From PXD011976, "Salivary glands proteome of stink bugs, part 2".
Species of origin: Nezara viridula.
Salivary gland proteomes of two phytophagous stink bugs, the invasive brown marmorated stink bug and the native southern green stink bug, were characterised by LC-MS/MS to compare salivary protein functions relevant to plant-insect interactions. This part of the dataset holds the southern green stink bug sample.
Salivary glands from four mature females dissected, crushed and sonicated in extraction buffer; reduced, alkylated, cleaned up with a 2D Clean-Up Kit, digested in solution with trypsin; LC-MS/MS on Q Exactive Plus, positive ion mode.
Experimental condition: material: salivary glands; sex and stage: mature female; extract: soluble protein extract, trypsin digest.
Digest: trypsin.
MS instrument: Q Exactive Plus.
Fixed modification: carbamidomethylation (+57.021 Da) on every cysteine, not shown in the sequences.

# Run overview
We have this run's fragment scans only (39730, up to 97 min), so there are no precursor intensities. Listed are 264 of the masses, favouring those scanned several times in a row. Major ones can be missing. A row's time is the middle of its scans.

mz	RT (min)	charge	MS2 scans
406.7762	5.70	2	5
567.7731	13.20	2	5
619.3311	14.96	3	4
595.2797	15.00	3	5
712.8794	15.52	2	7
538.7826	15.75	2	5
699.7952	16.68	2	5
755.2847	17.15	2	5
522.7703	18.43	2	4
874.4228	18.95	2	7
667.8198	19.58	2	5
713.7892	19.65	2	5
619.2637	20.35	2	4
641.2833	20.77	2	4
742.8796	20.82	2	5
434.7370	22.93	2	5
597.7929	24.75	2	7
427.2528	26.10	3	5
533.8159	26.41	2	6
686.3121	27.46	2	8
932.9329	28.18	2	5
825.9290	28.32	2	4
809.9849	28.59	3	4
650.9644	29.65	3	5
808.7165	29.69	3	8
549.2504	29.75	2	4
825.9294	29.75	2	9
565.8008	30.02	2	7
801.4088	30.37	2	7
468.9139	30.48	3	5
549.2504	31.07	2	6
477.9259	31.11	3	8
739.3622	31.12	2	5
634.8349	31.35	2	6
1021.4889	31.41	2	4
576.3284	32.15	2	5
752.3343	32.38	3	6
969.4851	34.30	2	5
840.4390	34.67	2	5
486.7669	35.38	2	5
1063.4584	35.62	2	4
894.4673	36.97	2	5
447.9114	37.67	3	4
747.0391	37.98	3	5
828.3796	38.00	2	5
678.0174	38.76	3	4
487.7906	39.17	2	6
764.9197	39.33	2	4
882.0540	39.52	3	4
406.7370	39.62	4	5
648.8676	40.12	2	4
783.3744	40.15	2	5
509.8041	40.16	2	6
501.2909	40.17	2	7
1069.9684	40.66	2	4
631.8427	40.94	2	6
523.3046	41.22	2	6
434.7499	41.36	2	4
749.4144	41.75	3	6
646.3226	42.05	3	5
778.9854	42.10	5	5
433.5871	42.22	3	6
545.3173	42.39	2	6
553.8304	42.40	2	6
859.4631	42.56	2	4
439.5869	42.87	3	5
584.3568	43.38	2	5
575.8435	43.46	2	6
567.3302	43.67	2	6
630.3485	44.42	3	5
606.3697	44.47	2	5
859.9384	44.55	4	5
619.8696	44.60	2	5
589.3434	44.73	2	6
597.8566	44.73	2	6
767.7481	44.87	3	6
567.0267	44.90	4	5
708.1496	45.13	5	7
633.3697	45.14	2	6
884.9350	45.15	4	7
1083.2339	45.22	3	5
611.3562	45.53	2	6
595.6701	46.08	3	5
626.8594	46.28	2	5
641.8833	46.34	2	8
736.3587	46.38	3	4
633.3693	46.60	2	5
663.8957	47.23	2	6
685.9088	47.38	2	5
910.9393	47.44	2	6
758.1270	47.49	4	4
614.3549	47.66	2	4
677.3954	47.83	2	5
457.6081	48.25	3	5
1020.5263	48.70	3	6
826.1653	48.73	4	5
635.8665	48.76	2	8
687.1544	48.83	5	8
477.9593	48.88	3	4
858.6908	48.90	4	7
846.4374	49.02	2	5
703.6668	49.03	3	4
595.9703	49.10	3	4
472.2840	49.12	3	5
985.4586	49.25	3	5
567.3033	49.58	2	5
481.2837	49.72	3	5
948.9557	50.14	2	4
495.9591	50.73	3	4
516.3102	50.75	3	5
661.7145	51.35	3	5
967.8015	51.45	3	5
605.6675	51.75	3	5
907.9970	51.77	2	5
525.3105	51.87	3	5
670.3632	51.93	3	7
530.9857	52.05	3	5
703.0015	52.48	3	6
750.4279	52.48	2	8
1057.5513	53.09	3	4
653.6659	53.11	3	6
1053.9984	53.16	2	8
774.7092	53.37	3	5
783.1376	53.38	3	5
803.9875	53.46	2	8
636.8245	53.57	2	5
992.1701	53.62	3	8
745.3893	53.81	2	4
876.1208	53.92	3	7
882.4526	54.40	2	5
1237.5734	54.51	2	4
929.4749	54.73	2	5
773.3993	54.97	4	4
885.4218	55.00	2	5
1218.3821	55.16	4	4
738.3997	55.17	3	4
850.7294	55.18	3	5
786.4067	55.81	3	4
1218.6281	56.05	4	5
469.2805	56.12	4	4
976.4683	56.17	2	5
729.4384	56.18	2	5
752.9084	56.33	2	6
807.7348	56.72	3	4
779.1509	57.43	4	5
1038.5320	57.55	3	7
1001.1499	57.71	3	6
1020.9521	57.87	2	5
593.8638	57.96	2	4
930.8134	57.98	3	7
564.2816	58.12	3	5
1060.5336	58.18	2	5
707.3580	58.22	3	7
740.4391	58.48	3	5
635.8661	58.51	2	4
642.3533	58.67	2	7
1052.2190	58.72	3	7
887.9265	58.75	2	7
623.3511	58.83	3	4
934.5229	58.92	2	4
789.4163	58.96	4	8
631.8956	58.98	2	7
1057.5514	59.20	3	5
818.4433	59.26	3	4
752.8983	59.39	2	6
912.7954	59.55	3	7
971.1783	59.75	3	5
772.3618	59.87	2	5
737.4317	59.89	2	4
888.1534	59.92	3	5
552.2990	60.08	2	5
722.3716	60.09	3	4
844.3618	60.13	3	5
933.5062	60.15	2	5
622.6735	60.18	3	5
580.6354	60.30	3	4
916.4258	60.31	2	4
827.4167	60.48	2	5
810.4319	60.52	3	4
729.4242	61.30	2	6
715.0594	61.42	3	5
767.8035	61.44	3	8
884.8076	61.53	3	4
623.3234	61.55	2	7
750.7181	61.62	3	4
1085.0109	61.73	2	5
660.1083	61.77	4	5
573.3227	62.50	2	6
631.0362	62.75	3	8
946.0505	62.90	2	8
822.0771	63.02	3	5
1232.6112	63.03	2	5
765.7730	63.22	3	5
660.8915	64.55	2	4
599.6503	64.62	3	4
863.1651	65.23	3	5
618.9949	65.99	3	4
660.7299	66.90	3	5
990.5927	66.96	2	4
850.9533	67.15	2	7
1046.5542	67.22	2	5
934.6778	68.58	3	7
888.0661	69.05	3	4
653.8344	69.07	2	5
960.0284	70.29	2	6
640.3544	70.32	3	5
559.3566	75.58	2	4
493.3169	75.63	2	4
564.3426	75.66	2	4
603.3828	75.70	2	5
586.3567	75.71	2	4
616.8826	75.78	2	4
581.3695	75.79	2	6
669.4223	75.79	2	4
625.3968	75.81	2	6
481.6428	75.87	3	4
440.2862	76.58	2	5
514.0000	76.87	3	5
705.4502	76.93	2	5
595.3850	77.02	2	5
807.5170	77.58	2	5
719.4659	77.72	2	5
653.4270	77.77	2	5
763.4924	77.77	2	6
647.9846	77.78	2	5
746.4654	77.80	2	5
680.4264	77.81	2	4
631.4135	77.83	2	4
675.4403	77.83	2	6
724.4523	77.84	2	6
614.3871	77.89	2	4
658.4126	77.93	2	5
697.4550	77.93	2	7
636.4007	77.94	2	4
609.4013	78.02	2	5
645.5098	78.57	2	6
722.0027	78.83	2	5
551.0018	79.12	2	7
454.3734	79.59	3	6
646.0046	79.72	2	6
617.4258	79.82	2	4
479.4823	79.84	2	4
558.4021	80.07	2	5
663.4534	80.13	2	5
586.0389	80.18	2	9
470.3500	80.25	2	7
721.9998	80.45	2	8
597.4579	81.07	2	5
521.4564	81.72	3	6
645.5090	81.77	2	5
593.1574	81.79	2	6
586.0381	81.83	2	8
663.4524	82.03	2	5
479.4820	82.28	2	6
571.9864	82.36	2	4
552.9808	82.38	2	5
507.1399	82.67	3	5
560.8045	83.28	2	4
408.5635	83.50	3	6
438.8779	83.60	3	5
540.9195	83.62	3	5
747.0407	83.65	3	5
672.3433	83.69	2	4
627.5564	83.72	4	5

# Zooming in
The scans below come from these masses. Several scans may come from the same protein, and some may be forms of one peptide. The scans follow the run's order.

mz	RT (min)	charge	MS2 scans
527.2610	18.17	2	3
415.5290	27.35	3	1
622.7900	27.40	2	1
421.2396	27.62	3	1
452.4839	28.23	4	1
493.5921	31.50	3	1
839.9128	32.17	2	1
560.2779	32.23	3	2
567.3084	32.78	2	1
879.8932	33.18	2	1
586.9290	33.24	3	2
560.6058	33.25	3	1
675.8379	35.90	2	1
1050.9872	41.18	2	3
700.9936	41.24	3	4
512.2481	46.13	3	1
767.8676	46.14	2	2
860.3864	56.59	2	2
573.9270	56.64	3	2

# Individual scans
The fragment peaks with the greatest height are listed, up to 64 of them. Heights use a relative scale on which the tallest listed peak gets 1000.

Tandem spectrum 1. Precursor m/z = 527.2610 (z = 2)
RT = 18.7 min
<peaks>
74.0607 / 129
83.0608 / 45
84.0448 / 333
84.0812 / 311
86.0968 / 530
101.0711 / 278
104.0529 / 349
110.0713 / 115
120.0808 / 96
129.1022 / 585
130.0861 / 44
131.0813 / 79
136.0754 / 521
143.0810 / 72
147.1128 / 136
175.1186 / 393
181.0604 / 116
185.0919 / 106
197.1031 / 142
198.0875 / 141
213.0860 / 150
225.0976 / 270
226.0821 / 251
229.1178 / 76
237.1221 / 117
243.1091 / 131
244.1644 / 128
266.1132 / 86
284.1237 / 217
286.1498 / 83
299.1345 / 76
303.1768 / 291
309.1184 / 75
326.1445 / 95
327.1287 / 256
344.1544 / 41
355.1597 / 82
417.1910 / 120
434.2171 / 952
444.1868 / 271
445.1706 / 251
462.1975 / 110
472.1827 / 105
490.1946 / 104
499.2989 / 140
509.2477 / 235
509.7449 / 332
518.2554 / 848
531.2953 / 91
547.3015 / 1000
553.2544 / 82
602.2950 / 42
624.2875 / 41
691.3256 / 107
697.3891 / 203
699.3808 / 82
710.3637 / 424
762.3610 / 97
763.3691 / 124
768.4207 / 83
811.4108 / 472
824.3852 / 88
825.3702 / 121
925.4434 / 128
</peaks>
Best hit: QNTYIMQR - 99%
Source protein: Probable ribosome biogenesis protein RLP24 (NEZAVI_LOCUS14639, A0A9P0HPU6)
Fragment ions: y1 at 175.1186, y2 at 303.1768, y3 at 434.2171, y4 at 547.3015, y5 at 710.3637, y6 at 811.4108, b2 at 243.1091, b3 at 344.1544, y2-NH3 at 286.1498, y3-NH3 at 417.1910, b2-H2O at 225.0976, b2-NH3 at 226.0821, b3-H2O at 326.1445, b3-NH3 at 327.1287, b4-NH3 at 490.1946, b5-H2O at 602.2950, a1 at 101.0711, prec-H2O^2+ at 518.2554, Imm-T at 74.0607, Imm-Q-NH3 at 84.0448, Imm-L/I at 86.0968, Imm-M at 104.0529, Imm-Y at 136.0754

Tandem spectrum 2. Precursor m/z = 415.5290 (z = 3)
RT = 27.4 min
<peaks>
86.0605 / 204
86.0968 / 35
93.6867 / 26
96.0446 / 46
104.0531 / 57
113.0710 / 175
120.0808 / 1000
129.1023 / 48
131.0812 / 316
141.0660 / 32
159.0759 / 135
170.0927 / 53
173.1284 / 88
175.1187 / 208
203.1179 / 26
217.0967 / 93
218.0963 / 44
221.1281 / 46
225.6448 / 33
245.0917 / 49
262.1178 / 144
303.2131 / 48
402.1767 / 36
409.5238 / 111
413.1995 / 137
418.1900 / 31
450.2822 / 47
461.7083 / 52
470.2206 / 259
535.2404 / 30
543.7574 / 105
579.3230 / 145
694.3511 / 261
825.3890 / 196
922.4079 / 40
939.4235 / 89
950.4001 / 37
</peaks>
Best hit: GTFNMDEFKR - 99%
Source protein: Elongation factor 1-gamma (NEZAVI_LOCUS11495, A0A9P0MRW8)
Fragment ions: y1 at 175.1187, y2 at 303.2131, y3 at 450.2822, y3^2+ at 225.6448, y4 at 579.3230, y5 at 694.3511, y6 at 825.3890, y6^2+ at 413.1995, y7^2+ at 470.2206, y8^2+ at 543.7574, b2 at 159.0759, y7-NH3 at 922.4079, y7-NH3^2+ at 461.7083, y8-NH3^2+ at 535.2404, b2-H2O at 141.0660, b4-H2O at 402.1767, a2 at 131.0812, prec-H2O^3+ at 409.5238, int. FN at 262.1178, Imm-M at 104.0531, Imm-F at 120.0808

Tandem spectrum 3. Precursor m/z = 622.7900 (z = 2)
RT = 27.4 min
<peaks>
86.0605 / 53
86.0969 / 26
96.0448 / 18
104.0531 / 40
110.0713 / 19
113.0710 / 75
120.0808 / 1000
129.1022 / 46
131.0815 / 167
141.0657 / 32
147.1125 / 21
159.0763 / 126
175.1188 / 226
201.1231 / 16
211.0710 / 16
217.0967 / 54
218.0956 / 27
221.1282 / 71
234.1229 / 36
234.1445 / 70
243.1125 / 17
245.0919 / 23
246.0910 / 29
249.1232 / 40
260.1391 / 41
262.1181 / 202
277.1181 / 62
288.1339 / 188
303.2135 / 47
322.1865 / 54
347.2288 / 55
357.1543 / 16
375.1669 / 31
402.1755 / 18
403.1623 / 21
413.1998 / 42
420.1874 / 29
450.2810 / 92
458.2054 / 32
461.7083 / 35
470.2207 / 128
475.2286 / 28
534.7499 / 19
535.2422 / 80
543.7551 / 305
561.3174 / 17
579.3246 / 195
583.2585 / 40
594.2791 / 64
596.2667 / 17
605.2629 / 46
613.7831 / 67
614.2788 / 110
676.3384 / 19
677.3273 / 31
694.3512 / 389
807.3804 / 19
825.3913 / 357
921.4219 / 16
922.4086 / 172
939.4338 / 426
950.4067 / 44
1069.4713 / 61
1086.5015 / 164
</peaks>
Same neutral mass as scan 2, in a different charge state and at about the same time. Recurring here: scan 2's y2, y3, y4, y5, y6, y6^2+, y7^2+ and y8^2+.
Best hit: GTFNMDEFKR - 99%
Source protein: Elongation factor 1-gamma (NEZAVI_LOCUS11495, A0A9P0MRW8)
Fragment ions: y1 at 175.1188, y2 at 303.2135, y3 at 450.2810, y4 at 579.3246, y5 at 694.3512, y6 at 825.3913, y6^2+ at 413.1998, y7 at 939.4338, y7^2+ at 470.2207, y8 at 1086.5015, y8^2+ at 543.7551, y9^2+ at 594.2791, b2 at 159.0763, b4 at 420.1874, y4-H2O at 561.3174, y5-H2O at 676.3384, y5-NH3 at 677.3273, y6-H2O at 807.3804, y7-H2O at 921.4219, y7-NH3 at 922.4086, y7-NH3^2+ at 461.7083, y8-NH3 at 1069.4713, y8-H2O^2+ at 534.7499, y8-NH3^2+ at 535.2422, b2-H2O at 141.0657, b3-H2O at 288.1339, b4-H2O at 402.1755, b4-NH3 at 403.1623, a2 at 131.0815, prec-H2O^2+ at 613.7831, prec-NH3^2+ at 614.2788, int. NM-CO at 218.0956, int. TF-CO at 221.1282, int. FN-CO at 234.1229, int. NM at 246.0910, int. TF at 249.1232, int. FN at 262.1181, int. EF at 277.1181, Imm-M at 104.0531, Imm-F at 120.0808

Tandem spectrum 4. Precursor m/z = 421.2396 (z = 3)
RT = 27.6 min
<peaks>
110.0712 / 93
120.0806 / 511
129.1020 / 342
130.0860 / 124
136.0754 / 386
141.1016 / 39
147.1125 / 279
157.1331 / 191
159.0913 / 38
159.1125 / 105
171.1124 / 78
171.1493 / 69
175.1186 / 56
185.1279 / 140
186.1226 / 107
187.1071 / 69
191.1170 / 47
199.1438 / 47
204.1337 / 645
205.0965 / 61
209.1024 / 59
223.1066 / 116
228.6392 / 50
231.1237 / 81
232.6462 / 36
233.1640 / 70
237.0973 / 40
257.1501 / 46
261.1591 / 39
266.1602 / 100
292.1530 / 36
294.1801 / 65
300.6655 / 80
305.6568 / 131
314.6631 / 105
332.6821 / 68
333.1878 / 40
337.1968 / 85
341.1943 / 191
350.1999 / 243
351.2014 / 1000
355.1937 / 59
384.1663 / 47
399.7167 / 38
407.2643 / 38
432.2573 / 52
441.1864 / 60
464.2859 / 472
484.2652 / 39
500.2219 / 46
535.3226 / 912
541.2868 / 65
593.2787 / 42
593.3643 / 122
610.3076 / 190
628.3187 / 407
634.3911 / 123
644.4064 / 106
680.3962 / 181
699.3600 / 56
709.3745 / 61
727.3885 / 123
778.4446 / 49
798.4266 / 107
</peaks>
Best hit: KHAFGSVALFGK - 99%
Source protein: Elongation factor 1-gamma (NEZAVI_LOCUS11495, A0A9P0MRW8)
Fragment ions: y1 at 147.1125, y2 at 204.1337, y3 at 351.2014, y4 at 464.2859, y4^2+ at 232.6462, y5 at 535.3226, y6 at 634.3911, y8 at 778.4446, b2 at 266.1602, b3 at 337.1968, b4 at 484.2652, b5 at 541.2868, b6 at 628.3187, b6^2+ at 314.6631, b7 at 727.3885, b8 at 798.4266, b8^2+ at 399.7167, y1-H2O at 129.1020, y1-NH3 at 130.0860, y2-H2O at 186.1226, y2-NH3 at 187.1071, b6-H2O at 610.3076, b6-H2O^2+ at 305.6568, b7-H2O at 709.3745, b7-H2O^2+ at 355.1937, int. AL-CO at 157.1331, int. VA at 171.1124, int. AL at 185.1279, int. FG at 205.0965, int. HA at 209.1024, int. LF-CO at 233.1640, int. LF at 261.1591, Imm-H at 110.0712, Imm-F at 120.0806

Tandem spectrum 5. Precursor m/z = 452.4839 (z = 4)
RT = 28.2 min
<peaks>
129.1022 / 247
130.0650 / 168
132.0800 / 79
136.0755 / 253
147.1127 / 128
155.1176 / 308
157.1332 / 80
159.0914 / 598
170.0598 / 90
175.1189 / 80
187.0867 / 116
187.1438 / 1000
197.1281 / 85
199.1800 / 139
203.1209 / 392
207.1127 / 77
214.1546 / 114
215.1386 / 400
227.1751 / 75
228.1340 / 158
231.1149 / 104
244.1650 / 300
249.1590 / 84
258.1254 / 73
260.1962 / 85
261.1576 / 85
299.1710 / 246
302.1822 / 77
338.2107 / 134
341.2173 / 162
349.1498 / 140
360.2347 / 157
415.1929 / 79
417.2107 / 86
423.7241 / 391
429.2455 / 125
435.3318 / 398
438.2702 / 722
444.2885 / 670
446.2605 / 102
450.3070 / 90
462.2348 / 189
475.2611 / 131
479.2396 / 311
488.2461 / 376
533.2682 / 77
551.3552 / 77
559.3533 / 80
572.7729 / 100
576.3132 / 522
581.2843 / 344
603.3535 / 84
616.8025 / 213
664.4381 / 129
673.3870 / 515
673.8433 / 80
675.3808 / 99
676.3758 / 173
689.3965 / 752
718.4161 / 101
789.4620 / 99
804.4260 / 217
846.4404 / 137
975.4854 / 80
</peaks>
Best hit: INAYLAWEGADKDGRK - 99%
Source protein: Elongation factor 1-gamma (NEZAVI_LOCUS11495, A0A9P0MRW8)
Fragment ions: y1 at 147.1127, y3 at 360.2347, y4 at 475.2611, y4^3+ at 159.0914, y5 at 603.3535, y5^2+ at 302.1822, y8 at 846.4404, y8^2+ at 423.7241, y9 at 975.4854, y9^2+ at 488.2461, y10^2+ at 581.2843, y11^2+ at 616.8025, b2 at 228.1340, b3 at 299.1710, b4 at 462.2348, y1-H2O at 129.1022, y9-H2O^2+ at 479.2396, y10-NH3^2+ at 572.7729, int. NAY at 349.1498, Imm-Y at 136.0755
Apparently also in the isolation window: QLLLPPPK (2+, m/z 453.29): y2 at 244.1650, y3 at 341.2173, y4 at 438.2702, y5 at 551.3552, y6 at 664.4381

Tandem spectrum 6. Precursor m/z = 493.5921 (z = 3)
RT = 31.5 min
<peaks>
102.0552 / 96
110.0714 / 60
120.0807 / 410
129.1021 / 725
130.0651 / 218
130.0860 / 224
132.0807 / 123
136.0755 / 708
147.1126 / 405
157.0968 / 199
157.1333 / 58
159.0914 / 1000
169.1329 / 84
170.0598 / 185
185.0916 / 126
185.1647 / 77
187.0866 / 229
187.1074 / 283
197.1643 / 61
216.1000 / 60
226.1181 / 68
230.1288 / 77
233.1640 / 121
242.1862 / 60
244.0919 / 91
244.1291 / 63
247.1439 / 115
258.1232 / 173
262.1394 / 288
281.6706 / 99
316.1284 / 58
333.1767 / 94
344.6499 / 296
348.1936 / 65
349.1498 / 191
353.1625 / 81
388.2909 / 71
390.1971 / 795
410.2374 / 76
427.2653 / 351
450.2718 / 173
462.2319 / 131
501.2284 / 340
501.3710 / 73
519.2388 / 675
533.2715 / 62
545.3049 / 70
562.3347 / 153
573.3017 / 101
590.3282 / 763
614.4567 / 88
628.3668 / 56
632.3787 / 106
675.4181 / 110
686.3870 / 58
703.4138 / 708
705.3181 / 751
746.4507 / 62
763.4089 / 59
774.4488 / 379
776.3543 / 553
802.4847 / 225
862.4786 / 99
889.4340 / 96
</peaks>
Best hit: KINAYLAWEGADK - 99%
Source protein: Elongation factor 1-gamma (NEZAVI_LOCUS11495, A0A9P0MRW8)
Fragment ions: y1 at 147.1126, y2 at 262.1394, y3 at 333.1767, y4 at 390.1971, y5 at 519.2388, y6 at 705.3181, y6^2+ at 353.1625, y7 at 776.3543, y8 at 889.4340, b2 at 242.1862, b4 at 427.2653, b5 at 590.3282, b6 at 703.4138, b7 at 774.4488, y1-H2O at 129.1021, y1-NH3 at 130.0860, y2-H2O at 244.1291, y4-NH3^2+ at 187.0866, y5-H2O at 501.2284, y6-NH3^2+ at 344.6499, b4-NH3 at 410.2374, b5-NH3 at 573.3017, b6-NH3 at 686.3870, a5 at 562.3347, a6 at 675.4181, a7 at 746.4507, int. AW-CO at 230.1288, int. GAD at 244.0919, int. AW at 258.1232, int. WE at 316.1284, int. AYL at 348.1936, int. NAY at 349.1498, int. INAY at 462.2319, Imm-E at 102.0552, Imm-Y at 136.0755, Imm-W at 159.0914

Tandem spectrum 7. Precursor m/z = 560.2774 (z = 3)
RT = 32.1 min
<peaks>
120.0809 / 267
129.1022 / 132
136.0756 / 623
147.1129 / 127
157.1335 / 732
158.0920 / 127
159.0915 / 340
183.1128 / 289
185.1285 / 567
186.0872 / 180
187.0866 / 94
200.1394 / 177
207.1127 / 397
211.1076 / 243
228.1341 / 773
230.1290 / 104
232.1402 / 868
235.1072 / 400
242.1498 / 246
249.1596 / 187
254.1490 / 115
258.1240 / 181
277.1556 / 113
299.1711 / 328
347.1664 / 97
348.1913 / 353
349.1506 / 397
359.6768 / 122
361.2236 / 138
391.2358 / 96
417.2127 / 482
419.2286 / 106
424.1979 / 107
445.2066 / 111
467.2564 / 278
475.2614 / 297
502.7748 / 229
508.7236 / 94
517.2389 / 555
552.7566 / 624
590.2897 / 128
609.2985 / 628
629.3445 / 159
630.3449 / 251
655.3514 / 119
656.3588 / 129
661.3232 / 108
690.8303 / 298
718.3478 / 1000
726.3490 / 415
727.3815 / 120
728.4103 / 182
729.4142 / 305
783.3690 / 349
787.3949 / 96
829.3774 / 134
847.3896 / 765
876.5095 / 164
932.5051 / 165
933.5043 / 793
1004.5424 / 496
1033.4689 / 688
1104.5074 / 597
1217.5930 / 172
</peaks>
Relative to scan 5, this peptide measures about 128.10 Da lighter. Recurring here: scan 5's b2 and b3. Shifted by that mass, divided by the ion's charge: scan 5's y3 to 232.1402 (y2 here), y4 to 347.1664 (y3 here), y5 to 475.2614 (y4 here), y8 to 718.3478 (y7 here), y8^2+ to 359.6768 (y7^2+ here).
Best hit: INAYLAWEGADKDGR - 99%
Source protein: Elongation factor 1-gamma (NEZAVI_LOCUS11495, A0A9P0MRW8)
Fragment ions: y2 at 232.1402, y3 at 347.1664, y4 at 475.2614, y5 at 590.2897, y6 at 661.3232, y7 at 718.3478, y7^2+ at 359.6768, y8 at 847.3896, y8^2+ at 424.1979, y9 at 1033.4689, y9^2+ at 517.2389, y10 at 1104.5074, y10^2+ at 552.7566, y11 at 1217.5930, y11^2+ at 609.2985, y12^2+ at 690.8303, y13^2+ at 726.3490, y14^2+ at 783.3690, b2 at 228.1341, b3 at 299.1711, y1-NH3 at 158.0920, y8-H2O at 829.3774, y9-NH3^2+ at 508.7236, b2-NH3 at 211.1076, b4-NH3 at 445.2066, a2 at 200.1394, int. NA at 186.0872, int. AY-CO at 207.1127, int. AW-CO at 230.1290, int. AY at 235.1072, int. YL-CO at 249.1596, int. AW at 258.1240, int. YL at 277.1556, int. AYL at 348.1913, int. NAY at 349.1506, int. AYLA at 419.2286, Imm-Y at 136.0756, Imm-W at 159.0915
Apparently also in the isolation window: IAGFVTHLMK (2+, m/z 558.82): y1 at 147.1129, b2 at 185.1285, b3 at 242.1498, y3 at 391.2358, y5 at 629.3445, y6 at 728.4103, y8 at 932.5051

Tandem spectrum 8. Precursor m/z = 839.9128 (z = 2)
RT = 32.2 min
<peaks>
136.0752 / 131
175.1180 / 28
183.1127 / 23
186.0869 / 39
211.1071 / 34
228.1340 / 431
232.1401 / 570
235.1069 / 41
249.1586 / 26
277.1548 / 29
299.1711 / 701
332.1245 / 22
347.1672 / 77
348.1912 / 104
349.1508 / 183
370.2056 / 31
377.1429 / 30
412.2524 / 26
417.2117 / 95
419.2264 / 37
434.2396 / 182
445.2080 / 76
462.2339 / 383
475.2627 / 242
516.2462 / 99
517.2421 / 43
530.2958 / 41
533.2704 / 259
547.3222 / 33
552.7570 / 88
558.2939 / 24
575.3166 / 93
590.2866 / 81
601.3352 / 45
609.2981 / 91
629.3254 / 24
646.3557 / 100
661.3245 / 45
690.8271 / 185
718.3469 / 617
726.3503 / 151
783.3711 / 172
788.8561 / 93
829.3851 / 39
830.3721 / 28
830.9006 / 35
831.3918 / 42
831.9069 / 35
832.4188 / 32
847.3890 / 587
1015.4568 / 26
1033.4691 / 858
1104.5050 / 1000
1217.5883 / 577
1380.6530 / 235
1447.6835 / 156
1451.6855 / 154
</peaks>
The same neutral mass as scan 7, in a different charge state and at about the same time. Shared peaks include that scan's y9^2+, y10, y10^2+, y11, y11^2+, y12^2+, y13^2+ and y14^2+.
Best hit: INAYLAWEGADKDGR - 99%
Source protein: Elongation factor 1-gamma (NEZAVI_LOCUS11495, A0A9P0MRW8)
Fragment ions: y1 at 175.1180, y2 at 232.1401, y3 at 347.1672, y4 at 475.2627, y5 at 590.2866, y6 at 661.3245, y7 at 718.3469, y8 at 847.3890, y9 at 1033.4691, y9^2+ at 517.2421, y10 at 1104.5050, y10^2+ at 552.7570, y11 at 1217.5883, y11^2+ at 609.2981, y12 at 1380.6530, y12^2+ at 690.8271, y13 at 1451.6855, y13^2+ at 726.3503, y14^2+ at 783.3711, b2 at 228.1340, b3 at 299.1711, b4 at 462.2339, b5 at 575.3166, b6 at 646.3557, b13 at 1447.6835, y8-H2O at 829.3851, y9-H2O at 1015.4568, b2-NH3 at 211.1071, b4-NH3 at 445.2080, b5-NH3 at 558.2939, b6-NH3 at 629.3254, a4 at 434.2396, a5 at 547.3222, prec-H2O^2+ at 830.9006, prec-NH3^2+ at 831.3918, int. NA at 186.0869, int. AY at 235.1069, int. YL-CO at 249.1586, int. YL at 277.1548, int. AYL at 348.1912, int. NAY at 349.1508, int. AYLA at 419.2264, Imm-Y at 136.0752

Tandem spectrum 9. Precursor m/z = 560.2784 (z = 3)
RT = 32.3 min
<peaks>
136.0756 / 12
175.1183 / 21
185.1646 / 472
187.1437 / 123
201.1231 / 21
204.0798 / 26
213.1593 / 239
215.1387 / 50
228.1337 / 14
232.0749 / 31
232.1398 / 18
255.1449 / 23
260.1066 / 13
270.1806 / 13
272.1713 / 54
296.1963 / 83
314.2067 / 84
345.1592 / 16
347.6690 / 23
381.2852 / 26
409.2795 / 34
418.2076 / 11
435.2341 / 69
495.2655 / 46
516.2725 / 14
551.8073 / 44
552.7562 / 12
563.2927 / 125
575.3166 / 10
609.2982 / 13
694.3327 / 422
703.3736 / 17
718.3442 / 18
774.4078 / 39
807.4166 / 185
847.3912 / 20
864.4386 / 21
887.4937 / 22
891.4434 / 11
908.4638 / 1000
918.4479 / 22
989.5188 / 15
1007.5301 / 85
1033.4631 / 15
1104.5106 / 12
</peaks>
Same neutral mass as scan 8, at another charge and at about the same time. Recurring here: that scan's y1, y2, y7, y8, y9, y10, y10^2+ and y11^2+.
Best hit: INAYLAWEGADKDGR - 90%
Source protein: Elongation factor 1-gamma (NEZAVI_LOCUS11495, A0A9P0MRW8)
Fragment ions: y1 at 175.1183, y2 at 232.1398, y7 at 718.3442, y8 at 847.3912, y9 at 1033.4631, y10 at 1104.5106, y10^2+ at 552.7562, y11^2+ at 609.2982, b2 at 228.1337, b5 at 575.3166, Imm-Y at 136.0756
Apparently also in the isolation window: IVTIMQYPR (2+, m/z 560.81): b2 at 213.1593, y2 at 272.1713, b3 at 314.2067, y3 at 435.2341, y4 at 563.2927, y5 at 694.3327, y6 at 807.4166, y7 at 908.4638, y8 at 1007.5301

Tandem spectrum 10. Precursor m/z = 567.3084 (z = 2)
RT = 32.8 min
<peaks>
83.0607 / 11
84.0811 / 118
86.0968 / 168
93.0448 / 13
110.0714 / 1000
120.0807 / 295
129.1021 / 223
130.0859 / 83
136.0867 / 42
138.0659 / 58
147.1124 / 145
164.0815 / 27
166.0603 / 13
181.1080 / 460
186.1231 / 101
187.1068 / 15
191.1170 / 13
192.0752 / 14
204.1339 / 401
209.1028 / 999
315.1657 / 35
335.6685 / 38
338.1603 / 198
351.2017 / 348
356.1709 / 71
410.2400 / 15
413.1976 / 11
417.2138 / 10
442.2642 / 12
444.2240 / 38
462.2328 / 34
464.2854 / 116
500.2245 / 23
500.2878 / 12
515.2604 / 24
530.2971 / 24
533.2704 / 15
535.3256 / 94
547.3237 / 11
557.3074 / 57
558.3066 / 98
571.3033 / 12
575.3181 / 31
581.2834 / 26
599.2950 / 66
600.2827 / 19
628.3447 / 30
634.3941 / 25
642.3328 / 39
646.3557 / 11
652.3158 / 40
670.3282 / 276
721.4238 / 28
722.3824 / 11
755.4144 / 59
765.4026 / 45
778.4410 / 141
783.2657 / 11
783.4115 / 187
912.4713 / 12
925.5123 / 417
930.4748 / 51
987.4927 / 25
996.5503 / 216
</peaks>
Relative to scan 4, the neutral mass is about 128.09 Da lighter. Recurring here: scan 4's y1, y2, y3, y4, y5, y6 and y8. Shifted by that mass: scan 4's b3 to 209.1028 (b2 here), b4 to 356.1709 (b3 here), b6 to 500.2245 (b5 here), b7 to 599.2950 (b6 here), b8 to 670.3282 (b7 here).
Best hit: HAFGSVALFGK - 99%
Source protein: Elongation factor 1-gamma (NEZAVI_LOCUS11495, A0A9P0MRW8)
Fragment ions: y1 at 147.1124, y2 at 204.1339, y3 at 351.2017, y4 at 464.2854, y5 at 535.3256, y6 at 634.3941, y7 at 721.4238, y8 at 778.4410, y9 at 925.5123, y10 at 996.5503, b2 at 209.1028, b3 at 356.1709, b5 at 500.2245, b6 at 599.2950, b7 at 670.3282, b7^2+ at 335.6685, b8 at 783.4115, b9 at 930.4748, y1-H2O at 129.1021, y1-NH3 at 130.0859, y2-H2O at 186.1231, y2-NH3 at 187.1068, b3-H2O at 338.1603, b6-H2O at 581.2834, b7-H2O at 652.3158, b8-H2O at 765.4026, b9-H2O at 912.4713, a2 at 181.1080, a7 at 642.3328, a8 at 755.4144, prec-H2O^2+ at 558.3066, int. GSVA at 315.1657, Imm-K-NH3 at 84.0811, Imm-L/I at 86.0968, Imm-H at 110.0714, Imm-F at 120.0807

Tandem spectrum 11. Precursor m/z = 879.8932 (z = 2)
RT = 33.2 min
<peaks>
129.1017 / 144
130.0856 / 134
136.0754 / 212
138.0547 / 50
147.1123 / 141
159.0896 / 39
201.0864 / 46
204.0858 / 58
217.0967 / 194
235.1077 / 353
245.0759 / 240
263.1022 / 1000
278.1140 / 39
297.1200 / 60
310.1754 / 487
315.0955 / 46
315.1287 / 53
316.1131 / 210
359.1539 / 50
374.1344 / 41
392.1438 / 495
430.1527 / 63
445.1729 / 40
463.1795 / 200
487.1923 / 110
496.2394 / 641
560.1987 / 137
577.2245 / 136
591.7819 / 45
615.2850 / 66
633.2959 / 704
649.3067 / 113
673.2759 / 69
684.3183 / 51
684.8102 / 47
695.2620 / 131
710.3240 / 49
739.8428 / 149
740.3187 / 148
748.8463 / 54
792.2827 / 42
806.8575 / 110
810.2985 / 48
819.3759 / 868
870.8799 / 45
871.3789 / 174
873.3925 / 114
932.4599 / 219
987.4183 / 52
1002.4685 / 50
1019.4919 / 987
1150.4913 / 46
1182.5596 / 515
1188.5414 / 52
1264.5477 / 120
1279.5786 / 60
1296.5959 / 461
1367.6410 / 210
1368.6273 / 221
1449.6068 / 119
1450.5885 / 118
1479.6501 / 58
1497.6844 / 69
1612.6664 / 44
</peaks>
Best hit: FDEANYSIWHGEYK - 99%
Source protein: Elongation factor 1-gamma (NEZAVI_LOCUS11495, A0A9P0MRW8)
Fragment ions: y1 at 147.1123, y2 at 310.1754, y4 at 496.2394, y5 at 633.2959, y6 at 819.3759, y7 at 932.4599, y8 at 1019.4919, y9 at 1182.5596, y9^2+ at 591.7819, y10 at 1296.5959, y11 at 1367.6410, y11^2+ at 684.3183, y12^2+ at 748.8463, b2 at 263.1022, b3 at 392.1438, b4 at 463.1795, b5 at 577.2245, b12 at 1449.6068, b13 at 1612.6664, y1-H2O at 129.1017, y1-NH3 at 130.0856, y5-H2O at 615.2850, y8-NH3 at 1002.4685, y10-NH3 at 1279.5786, y12-NH3 at 1479.6501, y12-H2O^2+ at 739.8428, b3-H2O at 374.1344, b4-H2O at 445.1729, b5-NH3 at 560.1987, b7-NH3 at 810.2985, a2 at 235.1077, prec-H2O^2+ at 870.8799, prec-NH3^2+ at 871.3789, int. EA at 201.0864, int. DE at 245.0759, int. NY at 278.1140, int. EAN-H2O at 297.1200, int. EAN at 315.1287, int. DEA at 316.1131, int. DEAN at 430.1527, int. HGEY at 487.1923, Imm-Y at 136.0754, Imm-W at 159.0896

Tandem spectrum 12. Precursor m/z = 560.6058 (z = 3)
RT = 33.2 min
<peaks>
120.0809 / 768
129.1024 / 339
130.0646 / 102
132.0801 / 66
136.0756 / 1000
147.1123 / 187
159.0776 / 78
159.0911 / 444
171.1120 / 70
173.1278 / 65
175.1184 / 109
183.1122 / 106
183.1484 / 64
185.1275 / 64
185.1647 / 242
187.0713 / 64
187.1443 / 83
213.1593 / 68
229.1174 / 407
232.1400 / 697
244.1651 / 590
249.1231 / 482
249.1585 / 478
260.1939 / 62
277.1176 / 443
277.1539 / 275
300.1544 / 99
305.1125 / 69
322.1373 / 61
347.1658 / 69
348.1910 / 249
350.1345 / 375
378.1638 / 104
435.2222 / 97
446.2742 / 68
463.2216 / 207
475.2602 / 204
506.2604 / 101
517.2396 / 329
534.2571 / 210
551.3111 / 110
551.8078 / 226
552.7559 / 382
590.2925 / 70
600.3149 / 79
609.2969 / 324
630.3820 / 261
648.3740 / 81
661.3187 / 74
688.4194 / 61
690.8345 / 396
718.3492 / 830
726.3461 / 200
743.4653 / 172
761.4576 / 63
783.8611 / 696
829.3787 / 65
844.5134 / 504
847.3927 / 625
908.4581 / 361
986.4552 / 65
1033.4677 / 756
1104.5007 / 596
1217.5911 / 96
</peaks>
Relative to scan 9, the neutral mass is about 0.98 Da heavier. The peaks in common include scan 9's y1, y2, y7, y8, y9, y10, y10^2+ and y11^2+. Shifted by that mass: that scan's b2 to 229.1174.
Best hit: IN[Deamidated]AYLAWEGADKDGR - 99%
Source protein: Elongation factor 1-gamma (NEZAVI_LOCUS11495, A0A9P0MRW8)
Fragment ions: y1 at 175.1184, y2 at 232.1400, y3 at 347.1658, y4 at 475.2602, y5 at 590.2925, y6 at 661.3187, y7 at 718.3492, y8 at 847.3927, y9 at 1033.4677, y9^2+ at 517.2396, y10 at 1104.5007, y10^2+ at 552.7559, y11 at 1217.5911, y11^2+ at 609.2969, y12^2+ at 690.8345, y13^2+ at 726.3461, y14^2+ at 783.8611, b2 at 229.1174, b3 at 300.1544, b4 at 463.2216, y8-H2O at 829.3787, a4 at 435.2222, int. N[Deamidated]A-CO at 159.0776, int. LA at 185.1275, int. N[Deamidated]A at 187.0713, int. YL-CO at 249.1585, int. YL at 277.1539, int. AYL at 348.1910, int. N[Deamidated]AY at 350.1345, Imm-Y at 136.0756, Imm-W at 159.0911

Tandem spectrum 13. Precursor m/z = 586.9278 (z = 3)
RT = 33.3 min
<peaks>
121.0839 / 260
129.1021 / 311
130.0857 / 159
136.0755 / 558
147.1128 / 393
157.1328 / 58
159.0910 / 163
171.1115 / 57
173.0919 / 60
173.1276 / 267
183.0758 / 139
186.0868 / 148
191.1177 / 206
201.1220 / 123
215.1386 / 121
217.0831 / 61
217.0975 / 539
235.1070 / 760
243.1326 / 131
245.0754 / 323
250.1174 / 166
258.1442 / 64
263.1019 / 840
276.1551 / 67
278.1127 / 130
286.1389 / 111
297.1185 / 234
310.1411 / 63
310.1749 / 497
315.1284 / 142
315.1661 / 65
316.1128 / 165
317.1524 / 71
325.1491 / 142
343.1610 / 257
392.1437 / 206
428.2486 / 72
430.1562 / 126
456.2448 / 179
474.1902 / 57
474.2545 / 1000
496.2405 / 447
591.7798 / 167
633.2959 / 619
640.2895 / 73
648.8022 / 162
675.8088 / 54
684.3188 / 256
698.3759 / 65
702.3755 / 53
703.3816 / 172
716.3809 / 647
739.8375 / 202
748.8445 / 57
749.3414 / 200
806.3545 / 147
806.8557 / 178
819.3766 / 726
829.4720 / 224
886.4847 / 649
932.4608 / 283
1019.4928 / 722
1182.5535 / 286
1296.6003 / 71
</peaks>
The same neutral mass as scan 11, in a different charge state and at about the same time. Recurring here: scan 11's y6, y7, y8, y9, y9^2+, y10, y11^2+ and y12^2+.
Best hit: FDEANYSIWHGEYK - 99%
Source protein: Elongation factor 1-gamma (NEZAVI_LOCUS11495, A0A9P0MRW8)
Fragment ions: y1 at 147.1128, y2 at 310.1749, y4 at 496.2405, y5 at 633.2959, y5^2+ at 317.1524, y6 at 819.3766, y7 at 932.4608, y8 at 1019.4928, y9 at 1182.5535, y9^2+ at 591.7798, y10 at 1296.6003, y10^2+ at 648.8022, y11^2+ at 684.3188, y12^2+ at 748.8445, y13^2+ at 806.3545, b2 at 263.1019, b3 at 392.1437, y1-H2O at 129.1021, y1-NH3 at 130.0857, y10-NH3^2+ at 640.2895, y11-NH3^2+ at 675.8088, y12-H2O^2+ at 739.8375, a2 at 235.1070, int. SI-CO at 173.1276, int. AN at 186.0868, int. SI at 201.1220, int. DE-CO at 217.0831, int. DE at 245.0754, int. NY-CO at 250.1174, int. NY at 278.1127, int. EAN-H2O at 297.1185, int. EAN at 315.1284, int. DEA at 316.1128, int. DEAN at 430.1562, Imm-Y at 136.0755, Imm-W at 159.0910, y13^2+ M+1 at 806.8557

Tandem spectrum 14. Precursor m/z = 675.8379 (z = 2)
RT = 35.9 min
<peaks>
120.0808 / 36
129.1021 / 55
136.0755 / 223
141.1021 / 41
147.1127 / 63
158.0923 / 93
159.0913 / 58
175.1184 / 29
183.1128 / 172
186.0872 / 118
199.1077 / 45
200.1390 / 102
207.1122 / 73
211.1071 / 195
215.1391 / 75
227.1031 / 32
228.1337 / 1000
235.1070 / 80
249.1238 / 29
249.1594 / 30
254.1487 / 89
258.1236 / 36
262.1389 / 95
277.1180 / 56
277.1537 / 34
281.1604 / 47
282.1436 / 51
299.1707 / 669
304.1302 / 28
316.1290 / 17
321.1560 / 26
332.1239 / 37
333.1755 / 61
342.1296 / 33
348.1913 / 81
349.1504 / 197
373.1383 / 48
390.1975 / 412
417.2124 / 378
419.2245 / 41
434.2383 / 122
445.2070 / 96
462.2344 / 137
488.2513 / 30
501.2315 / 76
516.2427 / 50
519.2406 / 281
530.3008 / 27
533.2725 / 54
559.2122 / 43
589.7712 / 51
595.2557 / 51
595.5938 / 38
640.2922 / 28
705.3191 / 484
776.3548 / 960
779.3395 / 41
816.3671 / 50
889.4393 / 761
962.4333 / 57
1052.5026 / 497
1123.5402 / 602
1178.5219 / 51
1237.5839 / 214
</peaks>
Relative to scan 6, this peptide measures about 128.09 Da lighter. The peaks in common include that scan's y1, y2, y3, y4, y5, y6, y7 and y8. Moved by the same mass: scan 6's b4 to 299.1707 (b3 here), b5 to 462.2344 (b4 here).
Best hit: INAYLAWEGADK - 99%
Source protein: Elongation factor 1-gamma (NEZAVI_LOCUS11495, A0A9P0MRW8)
Fragment ions: y1 at 147.1127, y2 at 262.1389, y3 at 333.1755, y4 at 390.1975, y5 at 519.2406, y6 at 705.3191, y7 at 776.3548, y8 at 889.4393, y9 at 1052.5026, y10 at 1123.5402, y11 at 1237.5839, b2 at 228.1337, b3 at 299.1707, b4 at 462.2344, y1-H2O at 129.1021, y5-H2O at 501.2315, b2-NH3 at 211.1071, b3-H2O at 281.1604, b3-NH3 at 282.1436, b4-NH3 at 445.2070, a2 at 200.1390, a4 at 434.2383, int. NA-CO at 158.0923, int. NA at 186.0872, int. AY-CO at 207.1122, int. AY at 235.1070, int. YL-CO at 249.1594, int. AW at 258.1236, int. YL at 277.1537, int. WE at 316.1290, int. AYL at 348.1913, int. NAY at 349.1504, Imm-Y at 136.0755, Imm-W at 159.0913

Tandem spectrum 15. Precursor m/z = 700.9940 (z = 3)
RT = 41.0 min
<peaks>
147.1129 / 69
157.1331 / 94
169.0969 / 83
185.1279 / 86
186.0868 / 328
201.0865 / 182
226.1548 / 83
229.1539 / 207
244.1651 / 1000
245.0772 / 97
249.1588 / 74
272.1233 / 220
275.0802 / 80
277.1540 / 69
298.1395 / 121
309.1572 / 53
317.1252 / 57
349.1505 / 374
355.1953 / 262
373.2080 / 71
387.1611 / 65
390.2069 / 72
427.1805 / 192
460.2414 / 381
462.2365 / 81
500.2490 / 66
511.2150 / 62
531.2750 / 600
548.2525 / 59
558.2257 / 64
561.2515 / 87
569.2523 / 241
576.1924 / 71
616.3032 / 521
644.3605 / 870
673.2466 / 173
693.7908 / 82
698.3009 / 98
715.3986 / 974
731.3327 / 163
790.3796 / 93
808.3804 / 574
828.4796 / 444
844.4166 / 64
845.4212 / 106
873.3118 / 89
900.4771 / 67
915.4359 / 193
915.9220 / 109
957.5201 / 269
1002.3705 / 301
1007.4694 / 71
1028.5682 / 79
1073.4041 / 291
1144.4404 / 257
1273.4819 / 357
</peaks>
Best hit: AAEPAEEMDEAELALASEPK - 99%
Source protein: Elongation factor 1-gamma (NEZAVI_LOCUS11495, A0A9P0MRW8)
Fragment ions: y1 at 147.1129, y2 at 244.1651, y3 at 373.2080, y4 at 460.2414, y5 at 531.2750, y6 at 644.3605, y7 at 715.3986, y8 at 828.4796, y9 at 957.5201, y10 at 1028.5682, y17^2+ at 915.4359, b3 at 272.1233, b6 at 569.2523, b7 at 698.3009, b10 at 1073.4041, b11 at 1144.4404, b12 at 1273.4819, y2-H2O at 226.1548, y3-H2O at 355.1953, int. LA-CO at 157.1331, int. PA at 169.0969, int. LA at 185.1279, int. AE at 201.0865, int. DE at 245.0772, int. AEP at 298.1395, int. EPAE at 427.1805, int. PAEEM at 558.2257, int. PAEEMD at 673.2466

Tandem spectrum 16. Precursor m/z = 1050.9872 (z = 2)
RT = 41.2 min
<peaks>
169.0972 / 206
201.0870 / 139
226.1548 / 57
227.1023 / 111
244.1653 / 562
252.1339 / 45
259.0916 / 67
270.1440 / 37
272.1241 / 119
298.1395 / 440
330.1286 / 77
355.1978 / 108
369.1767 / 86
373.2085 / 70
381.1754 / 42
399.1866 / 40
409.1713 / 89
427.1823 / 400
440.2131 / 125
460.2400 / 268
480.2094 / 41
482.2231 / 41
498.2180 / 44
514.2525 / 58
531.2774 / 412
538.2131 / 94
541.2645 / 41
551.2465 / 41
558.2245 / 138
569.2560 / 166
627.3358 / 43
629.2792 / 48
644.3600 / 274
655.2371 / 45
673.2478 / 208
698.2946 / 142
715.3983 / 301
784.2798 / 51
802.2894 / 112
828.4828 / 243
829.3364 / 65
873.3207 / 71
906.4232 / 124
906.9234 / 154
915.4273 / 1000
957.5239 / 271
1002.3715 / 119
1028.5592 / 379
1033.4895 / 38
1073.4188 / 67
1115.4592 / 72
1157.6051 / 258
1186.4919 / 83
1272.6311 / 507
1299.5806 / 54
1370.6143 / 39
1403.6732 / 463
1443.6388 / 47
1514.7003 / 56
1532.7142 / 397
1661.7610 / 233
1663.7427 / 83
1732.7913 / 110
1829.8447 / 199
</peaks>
Same neutral mass as scan 15, at another charge and at about the same time. Recurring here: scan 15's y4, y5, y6, y7, y8, y9, y10 and y17^2+.
Best hit: AAEPAEEMDEAELALASEPK - 99%
Source protein: Elongation factor 1-gamma (NEZAVI_LOCUS11495, A0A9P0MRW8)
Fragment ions: y2 at 244.1653, y3 at 373.2085, y4 at 460.2400, y5 at 531.2774, y6 at 644.3600, y7 at 715.3983, y8 at 828.4828, y9 at 957.5239, y10 at 1028.5592, y11 at 1157.6051, y12 at 1272.6311, y13 at 1403.6732, y14 at 1532.7142, y15 at 1661.7610, y16 at 1732.7913, y17 at 1829.8447, y17^2+ at 915.4273, b3 at 272.1241, b4 at 369.1767, b5 at 440.2131, b6 at 569.2560, b7 at 698.2946, b8 at 829.3364, y2-H2O at 226.1548, y3-H2O at 355.1978, y5-NH3 at 514.2525, y6-NH3 at 627.3358, y14-H2O at 1514.7003, y17-H2O^2+ at 906.4232, b6-H2O at 551.2465, a6 at 541.2645, int. PA at 169.0972, int. AE at 201.0870, int. EP at 227.1023, int. EE at 259.0916, int. AEP at 298.1395, int. AEE at 330.1286, int. EPAE at 427.1823, int. PAEEM at 558.2245, int. PAEEMD at 673.2478, y17-H2O^2+ M+1 at 906.9234

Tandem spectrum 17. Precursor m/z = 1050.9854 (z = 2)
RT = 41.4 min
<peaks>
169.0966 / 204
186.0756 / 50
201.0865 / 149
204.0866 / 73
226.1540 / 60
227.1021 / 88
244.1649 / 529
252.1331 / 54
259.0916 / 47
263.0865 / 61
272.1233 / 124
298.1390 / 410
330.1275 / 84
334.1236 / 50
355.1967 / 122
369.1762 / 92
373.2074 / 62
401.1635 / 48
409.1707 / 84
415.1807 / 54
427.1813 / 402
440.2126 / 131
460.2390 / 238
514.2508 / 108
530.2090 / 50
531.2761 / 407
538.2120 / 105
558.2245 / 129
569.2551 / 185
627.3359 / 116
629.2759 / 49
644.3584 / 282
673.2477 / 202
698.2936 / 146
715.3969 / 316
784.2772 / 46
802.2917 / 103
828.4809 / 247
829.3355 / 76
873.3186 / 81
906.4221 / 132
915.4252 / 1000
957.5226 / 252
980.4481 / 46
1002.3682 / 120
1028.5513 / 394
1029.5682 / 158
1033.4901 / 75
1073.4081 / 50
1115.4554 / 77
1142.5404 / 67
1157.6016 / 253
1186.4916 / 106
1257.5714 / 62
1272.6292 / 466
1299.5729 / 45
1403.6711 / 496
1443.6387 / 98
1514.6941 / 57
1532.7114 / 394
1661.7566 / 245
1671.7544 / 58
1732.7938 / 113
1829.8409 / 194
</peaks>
The same precursor as scan 16 and at about the same time. Recurring here: that scan's y11, y12, y13, y14, y15, y16, y17 and y17^2+.
Best hit: AAEPAEEMDEAELALASEPK - 99%
Source protein: Elongation factor 1-gamma (NEZAVI_LOCUS11495, A0A9P0MRW8)
Fragment ions: y2 at 244.1649, y3 at 373.2074, y4 at 460.2390, y5 at 531.2761, y6 at 644.3584, y7 at 715.3969, y8 at 828.4809, y9 at 957.5226, y10 at 1028.5513, y11 at 1157.6016, y12 at 1272.6292, y13 at 1403.6711, y14 at 1532.7114, y15 at 1661.7566, y16 at 1732.7938, y17 at 1829.8409, y17^2+ at 915.4252, b3 at 272.1233, b4 at 369.1762, b5 at 440.2126, b6 at 569.2551, b7 at 698.2936, b8 at 829.3355, b10 at 1073.4081, y2-H2O at 226.1540, y3-H2O at 355.1967, y5-NH3 at 514.2508, y6-NH3 at 627.3359, y14-H2O at 1514.6941, y17-H2O^2+ at 906.4221, int. PA at 169.0966, int. AE at 201.0865, int. EP at 227.1021, int. EE at 259.0916, int. AEP at 298.1390, int. AEE at 330.1275, int. EPAE at 427.1813, int. PAEEM at 558.2245, int. PAEEMD at 673.2477

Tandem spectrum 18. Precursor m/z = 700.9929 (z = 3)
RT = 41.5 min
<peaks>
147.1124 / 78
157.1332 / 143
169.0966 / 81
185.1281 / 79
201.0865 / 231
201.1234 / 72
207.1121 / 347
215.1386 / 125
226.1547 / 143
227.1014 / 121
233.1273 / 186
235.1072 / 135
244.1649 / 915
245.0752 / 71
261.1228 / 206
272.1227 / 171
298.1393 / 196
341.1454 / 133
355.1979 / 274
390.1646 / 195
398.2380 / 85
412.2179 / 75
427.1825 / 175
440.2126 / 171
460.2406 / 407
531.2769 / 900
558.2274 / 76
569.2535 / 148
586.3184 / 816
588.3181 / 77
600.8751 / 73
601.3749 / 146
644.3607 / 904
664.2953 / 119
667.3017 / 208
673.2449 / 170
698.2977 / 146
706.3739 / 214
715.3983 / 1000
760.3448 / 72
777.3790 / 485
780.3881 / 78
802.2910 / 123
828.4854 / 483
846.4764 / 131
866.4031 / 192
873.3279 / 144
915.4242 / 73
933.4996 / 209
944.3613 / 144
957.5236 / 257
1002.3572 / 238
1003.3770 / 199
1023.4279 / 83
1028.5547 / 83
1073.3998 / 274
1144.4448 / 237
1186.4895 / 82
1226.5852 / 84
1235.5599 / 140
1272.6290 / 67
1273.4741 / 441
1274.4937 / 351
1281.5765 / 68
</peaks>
Same neutral mass as scan 17, at another charge and at about the same time. Shared peaks include scan 17's y5, y6, y7, y8, y9, y10, y12 and y17^2+.
Best hit: AAEPAEEMDEAELALASEPK - 99%
Source protein: Elongation factor 1-gamma (NEZAVI_LOCUS11495, A0A9P0MRW8)
Fragment ions: y1 at 147.1124, y2 at 244.1649, y4 at 460.2406, y5 at 531.2769, y6 at 644.3607, y7 at 715.3983, y8 at 828.4854, y9 at 957.5236, y10 at 1028.5547, y12 at 1272.6290, y17^2+ at 915.4242, b3 at 272.1227, b5 at 440.2126, b6 at 569.2535, b7 at 698.2977, b9 at 944.3613, b10 at 1073.3998, b11 at 1144.4448, b12 at 1273.4741, y2-H2O at 226.1547, y3-H2O at 355.1979, a5 at 412.2179, int. LA-CO at 157.1332, int. PA at 169.0966, int. LA at 185.1281, int. AE at 201.0865, int. EP at 227.1014, int. DE at 245.0752, int. AEP at 298.1393, int. EPAE at 427.1825, int. PAEEMD at 673.2449

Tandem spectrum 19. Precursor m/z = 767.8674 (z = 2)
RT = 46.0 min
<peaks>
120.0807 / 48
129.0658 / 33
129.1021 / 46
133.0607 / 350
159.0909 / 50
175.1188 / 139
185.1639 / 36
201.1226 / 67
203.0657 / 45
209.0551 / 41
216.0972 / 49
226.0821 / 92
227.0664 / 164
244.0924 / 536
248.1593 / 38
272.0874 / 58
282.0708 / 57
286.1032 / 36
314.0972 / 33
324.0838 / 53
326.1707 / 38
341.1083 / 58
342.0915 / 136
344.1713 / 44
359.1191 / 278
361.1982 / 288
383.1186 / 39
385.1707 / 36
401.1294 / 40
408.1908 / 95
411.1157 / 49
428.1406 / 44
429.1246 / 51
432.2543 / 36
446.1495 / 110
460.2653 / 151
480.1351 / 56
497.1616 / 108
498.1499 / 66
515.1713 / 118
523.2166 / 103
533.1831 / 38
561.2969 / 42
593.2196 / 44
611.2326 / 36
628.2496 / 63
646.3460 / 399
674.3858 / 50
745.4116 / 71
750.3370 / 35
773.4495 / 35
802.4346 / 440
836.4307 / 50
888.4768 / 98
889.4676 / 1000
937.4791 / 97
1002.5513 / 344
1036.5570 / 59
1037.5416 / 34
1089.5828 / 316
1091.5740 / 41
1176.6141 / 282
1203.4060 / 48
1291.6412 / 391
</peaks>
Best hit: DQDSSISGVWVWR - 99%
Source protein: Elongation factor 1-gamma (NEZAVI_LOCUS11495, A0A9P0MRW8)
Fragment ions: y1 at 175.1188, y2 at 361.1982, y3 at 460.2653, y4 at 646.3460, y5 at 745.4116, y6 at 802.4346, y7 at 889.4676, y8 at 1002.5513, y9 at 1089.5828, y10 at 1176.6141, y11 at 1291.6412, b2 at 244.0924, b3 at 359.1191, b4 at 446.1495, b5 at 533.1831, y2-NH3 at 344.1713, b2-H2O at 226.0821, b2-NH3 at 227.0664, b3-H2O at 341.1083, b3-NH3 at 342.0915, b4-H2O at 428.1406, b4-NH3 at 429.1246, b5-H2O at 515.1713, a2 at 216.0972, int. SI at 201.1226, int. DS at 203.0657, Imm-W at 159.0909

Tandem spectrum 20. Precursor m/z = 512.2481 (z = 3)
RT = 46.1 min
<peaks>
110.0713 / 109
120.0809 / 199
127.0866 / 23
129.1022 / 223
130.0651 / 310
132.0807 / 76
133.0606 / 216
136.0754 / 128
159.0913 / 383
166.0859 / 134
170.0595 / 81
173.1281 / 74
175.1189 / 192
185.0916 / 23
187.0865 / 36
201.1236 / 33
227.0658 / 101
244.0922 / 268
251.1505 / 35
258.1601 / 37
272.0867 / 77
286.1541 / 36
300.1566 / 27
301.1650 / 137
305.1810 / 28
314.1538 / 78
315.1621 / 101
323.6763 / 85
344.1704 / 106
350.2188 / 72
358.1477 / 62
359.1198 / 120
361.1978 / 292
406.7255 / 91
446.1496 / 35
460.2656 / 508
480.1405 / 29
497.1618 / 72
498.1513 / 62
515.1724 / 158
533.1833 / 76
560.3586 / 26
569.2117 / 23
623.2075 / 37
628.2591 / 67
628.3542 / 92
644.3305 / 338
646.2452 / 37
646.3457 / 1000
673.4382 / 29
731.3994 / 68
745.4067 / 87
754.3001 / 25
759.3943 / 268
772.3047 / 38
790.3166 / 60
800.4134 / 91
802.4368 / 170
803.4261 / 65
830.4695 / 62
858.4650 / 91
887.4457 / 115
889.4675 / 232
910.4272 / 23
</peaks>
The same neutral mass as scan 19, at another charge and at about the same time. The peaks in common include scan 19's b5, y1, y2, y3, y4, y5, y6 and y7.
Best hit: DQDSSISGVWVWR - 99%
Source protein: Elongation factor 1-gamma (NEZAVI_LOCUS11495, A0A9P0MRW8)
Fragment ions: y1 at 175.1189, y2 at 361.1978, y3 at 460.2656, y4 at 646.3457, y4^2+ at 323.6763, y5 at 745.4067, y6 at 802.4368, y7 at 889.4675, b2 at 244.0922, b3 at 359.1198, b4 at 446.1496, b5 at 533.1833, b8 at 790.3166, y2-NH3 at 344.1704, y4-NH3^2+ at 315.1621, b2-NH3 at 227.0658, b5-H2O at 515.1724, b6-H2O at 628.2591, b8-H2O at 772.3047, int. SI-CO at 173.1281, int. SI at 201.1236, int. VW-CO at 258.1601, int. VW at 286.1541, Imm-W at 159.0913

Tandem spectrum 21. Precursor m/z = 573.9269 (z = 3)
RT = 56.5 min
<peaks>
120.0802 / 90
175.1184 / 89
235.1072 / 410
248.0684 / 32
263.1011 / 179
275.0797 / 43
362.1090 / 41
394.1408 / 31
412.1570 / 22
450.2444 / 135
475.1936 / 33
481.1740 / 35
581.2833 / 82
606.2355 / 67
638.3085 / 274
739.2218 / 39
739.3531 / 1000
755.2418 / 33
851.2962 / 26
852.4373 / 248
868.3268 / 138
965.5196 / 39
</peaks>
Best hit: DFMSCNLITGMFQR - 99%
Source protein: Elongation factor 1-gamma (NEZAVI_LOCUS11495, A0A9P0MRW8)
Fragment ions: y1 at 175.1184, y3 at 450.2444, y4 at 581.2833, y5 at 638.3085, y6 at 739.3531, y7 at 852.4373, y8 at 965.5196, b2 at 263.1011, b3 at 394.1408, b4 at 481.1740, b6 at 755.2418, b7 at 868.3268, b7-NH3 at 851.2962, a2 at 235.1072, int. SC at 248.0684, int. CN at 275.0797, int. SCN at 362.1090, int. SCNL at 475.1936, Imm-F at 120.0802

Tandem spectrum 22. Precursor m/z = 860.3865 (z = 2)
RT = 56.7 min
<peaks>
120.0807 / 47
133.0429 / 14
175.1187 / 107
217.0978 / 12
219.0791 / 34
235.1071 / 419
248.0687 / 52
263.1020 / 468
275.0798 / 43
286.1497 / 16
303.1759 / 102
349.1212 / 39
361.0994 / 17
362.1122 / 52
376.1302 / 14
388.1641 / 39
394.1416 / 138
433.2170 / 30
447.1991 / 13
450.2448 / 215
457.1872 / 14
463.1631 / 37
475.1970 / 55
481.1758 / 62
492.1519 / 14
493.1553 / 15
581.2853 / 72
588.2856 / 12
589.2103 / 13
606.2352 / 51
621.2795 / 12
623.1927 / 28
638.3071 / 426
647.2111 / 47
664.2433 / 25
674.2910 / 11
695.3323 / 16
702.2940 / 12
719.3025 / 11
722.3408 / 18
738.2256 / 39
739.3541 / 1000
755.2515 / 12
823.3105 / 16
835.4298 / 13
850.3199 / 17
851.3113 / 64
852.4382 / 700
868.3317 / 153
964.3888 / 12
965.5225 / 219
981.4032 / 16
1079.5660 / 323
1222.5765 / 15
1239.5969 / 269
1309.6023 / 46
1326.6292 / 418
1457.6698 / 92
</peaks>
The same neutral mass as scan 21, at another charge and at about the same time. Shared peaks include that scan's b7, y1, y3, y4, y5, y6, y7 and y8.
Best hit: DFMSCNLITGMFQR - 99%
Source protein: Elongation factor 1-gamma (NEZAVI_LOCUS11495, A0A9P0MRW8)
Fragment ions: y1 at 175.1187, y2 at 303.1759, y3 at 450.2448, y4 at 581.2853, y5 at 638.3071, y6 at 739.3541, y7 at 852.4382, y8 at 965.5225, y9 at 1079.5660, y10 at 1239.5969, y11 at 1326.6292, y12 at 1457.6698, b2 at 263.1020, b3 at 394.1416, b4 at 481.1758, b6 at 755.2515, b7 at 868.3317, y2-NH3 at 286.1497, y3-NH3 at 433.2170, y5-NH3 at 621.2795, y10-NH3 at 1222.5765, y11-NH3 at 1309.6023, b3-H2O at 376.1302, b4-H2O at 463.1631, b5-H2O at 623.1927, b6-NH3 at 738.2256, b7-H2O at 850.3199, b7-NH3 at 851.3113, b8-NH3 at 964.3888, a2 at 235.1071, int. MS at 219.0791, int. SC at 248.0687, int. CN at 275.0798, int. SCN at 362.1122, int. CNL at 388.1641, int. SCNL at 475.1970, int. MSCN at 493.1553, Imm-F at 120.0807, Imm-C(cam) at 133.0429

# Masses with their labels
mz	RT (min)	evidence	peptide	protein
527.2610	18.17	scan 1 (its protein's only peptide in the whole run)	QNTYIMQR	Probable ribosome biogenesis protein RLP24 (A0A9P0HPU6) (rests on one peptide)
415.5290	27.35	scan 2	GTFNMDEFKR	Elongation factor 1-gamma (A0A9P0MRW8)
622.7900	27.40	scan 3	GTFNMDEFKR	Elongation factor 1-gamma (A0A9P0MRW8)
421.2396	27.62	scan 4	KHAFGSVALFGK	Elongation factor 1-gamma (A0A9P0MRW8)
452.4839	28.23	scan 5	INAYLAWEGADKDGRK	Elongation factor 1-gamma (A0A9P0MRW8)
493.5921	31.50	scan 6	KINAYLAWEGADK	Elongation factor 1-gamma (A0A9P0MRW8)
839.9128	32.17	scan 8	INAYLAWEGADKDGR	Elongation factor 1-gamma (A0A9P0MRW8)
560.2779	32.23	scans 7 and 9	INAYLAWEGADKDGR	Elongation factor 1-gamma (A0A9P0MRW8)
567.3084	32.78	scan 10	HAFGSVALFGK	Elongation factor 1-gamma (A0A9P0MRW8)
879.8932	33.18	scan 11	FDEANYSIWHGEYK	Elongation factor 1-gamma (A0A9P0MRW8)
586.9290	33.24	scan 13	FDEANYSIWHGEYK	Elongation factor 1-gamma (A0A9P0MRW8)
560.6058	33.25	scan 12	IN[Deamidated]AYLAWEGADKDGR	Elongation factor 1-gamma (A0A9P0MRW8)
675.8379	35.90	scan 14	INAYLAWEGADK	Elongation factor 1-gamma (A0A9P0MRW8)
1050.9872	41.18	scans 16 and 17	AAEPAEEMDEAELALASEPK	Elongation factor 1-gamma (A0A9P0MRW8)
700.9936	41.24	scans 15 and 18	AAEPAEEMDEAELALASEPK	Elongation factor 1-gamma (A0A9P0MRW8)
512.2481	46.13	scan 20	DQDSSISGVWVWR	Elongation factor 1-gamma (A0A9P0MRW8)
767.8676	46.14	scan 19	DQDSSISGVWVWR	Elongation factor 1-gamma (A0A9P0MRW8)
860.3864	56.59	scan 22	DFMSCNLITGMFQR	Elongation factor 1-gamma (A0A9P0MRW8)
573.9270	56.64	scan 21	DFMSCNLITGMFQR	Elongation factor 1-gamma (A0A9P0MRW8)

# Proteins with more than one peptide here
- Scans 2, 3, 4, 5, 6, 7, 8, 9, 10, 11, 12, 13, 14, 15, 16, 17, 18, 19, 20, 21 and 22: 11 peptides of Elongation factor 1-gamma (NEZAVI_LOCUS11495, A0A9P0MRW8). These scans cover residues 244-263, 274-283, 301-314, 322-335, 341-365 and 399-415 of its 423 residues.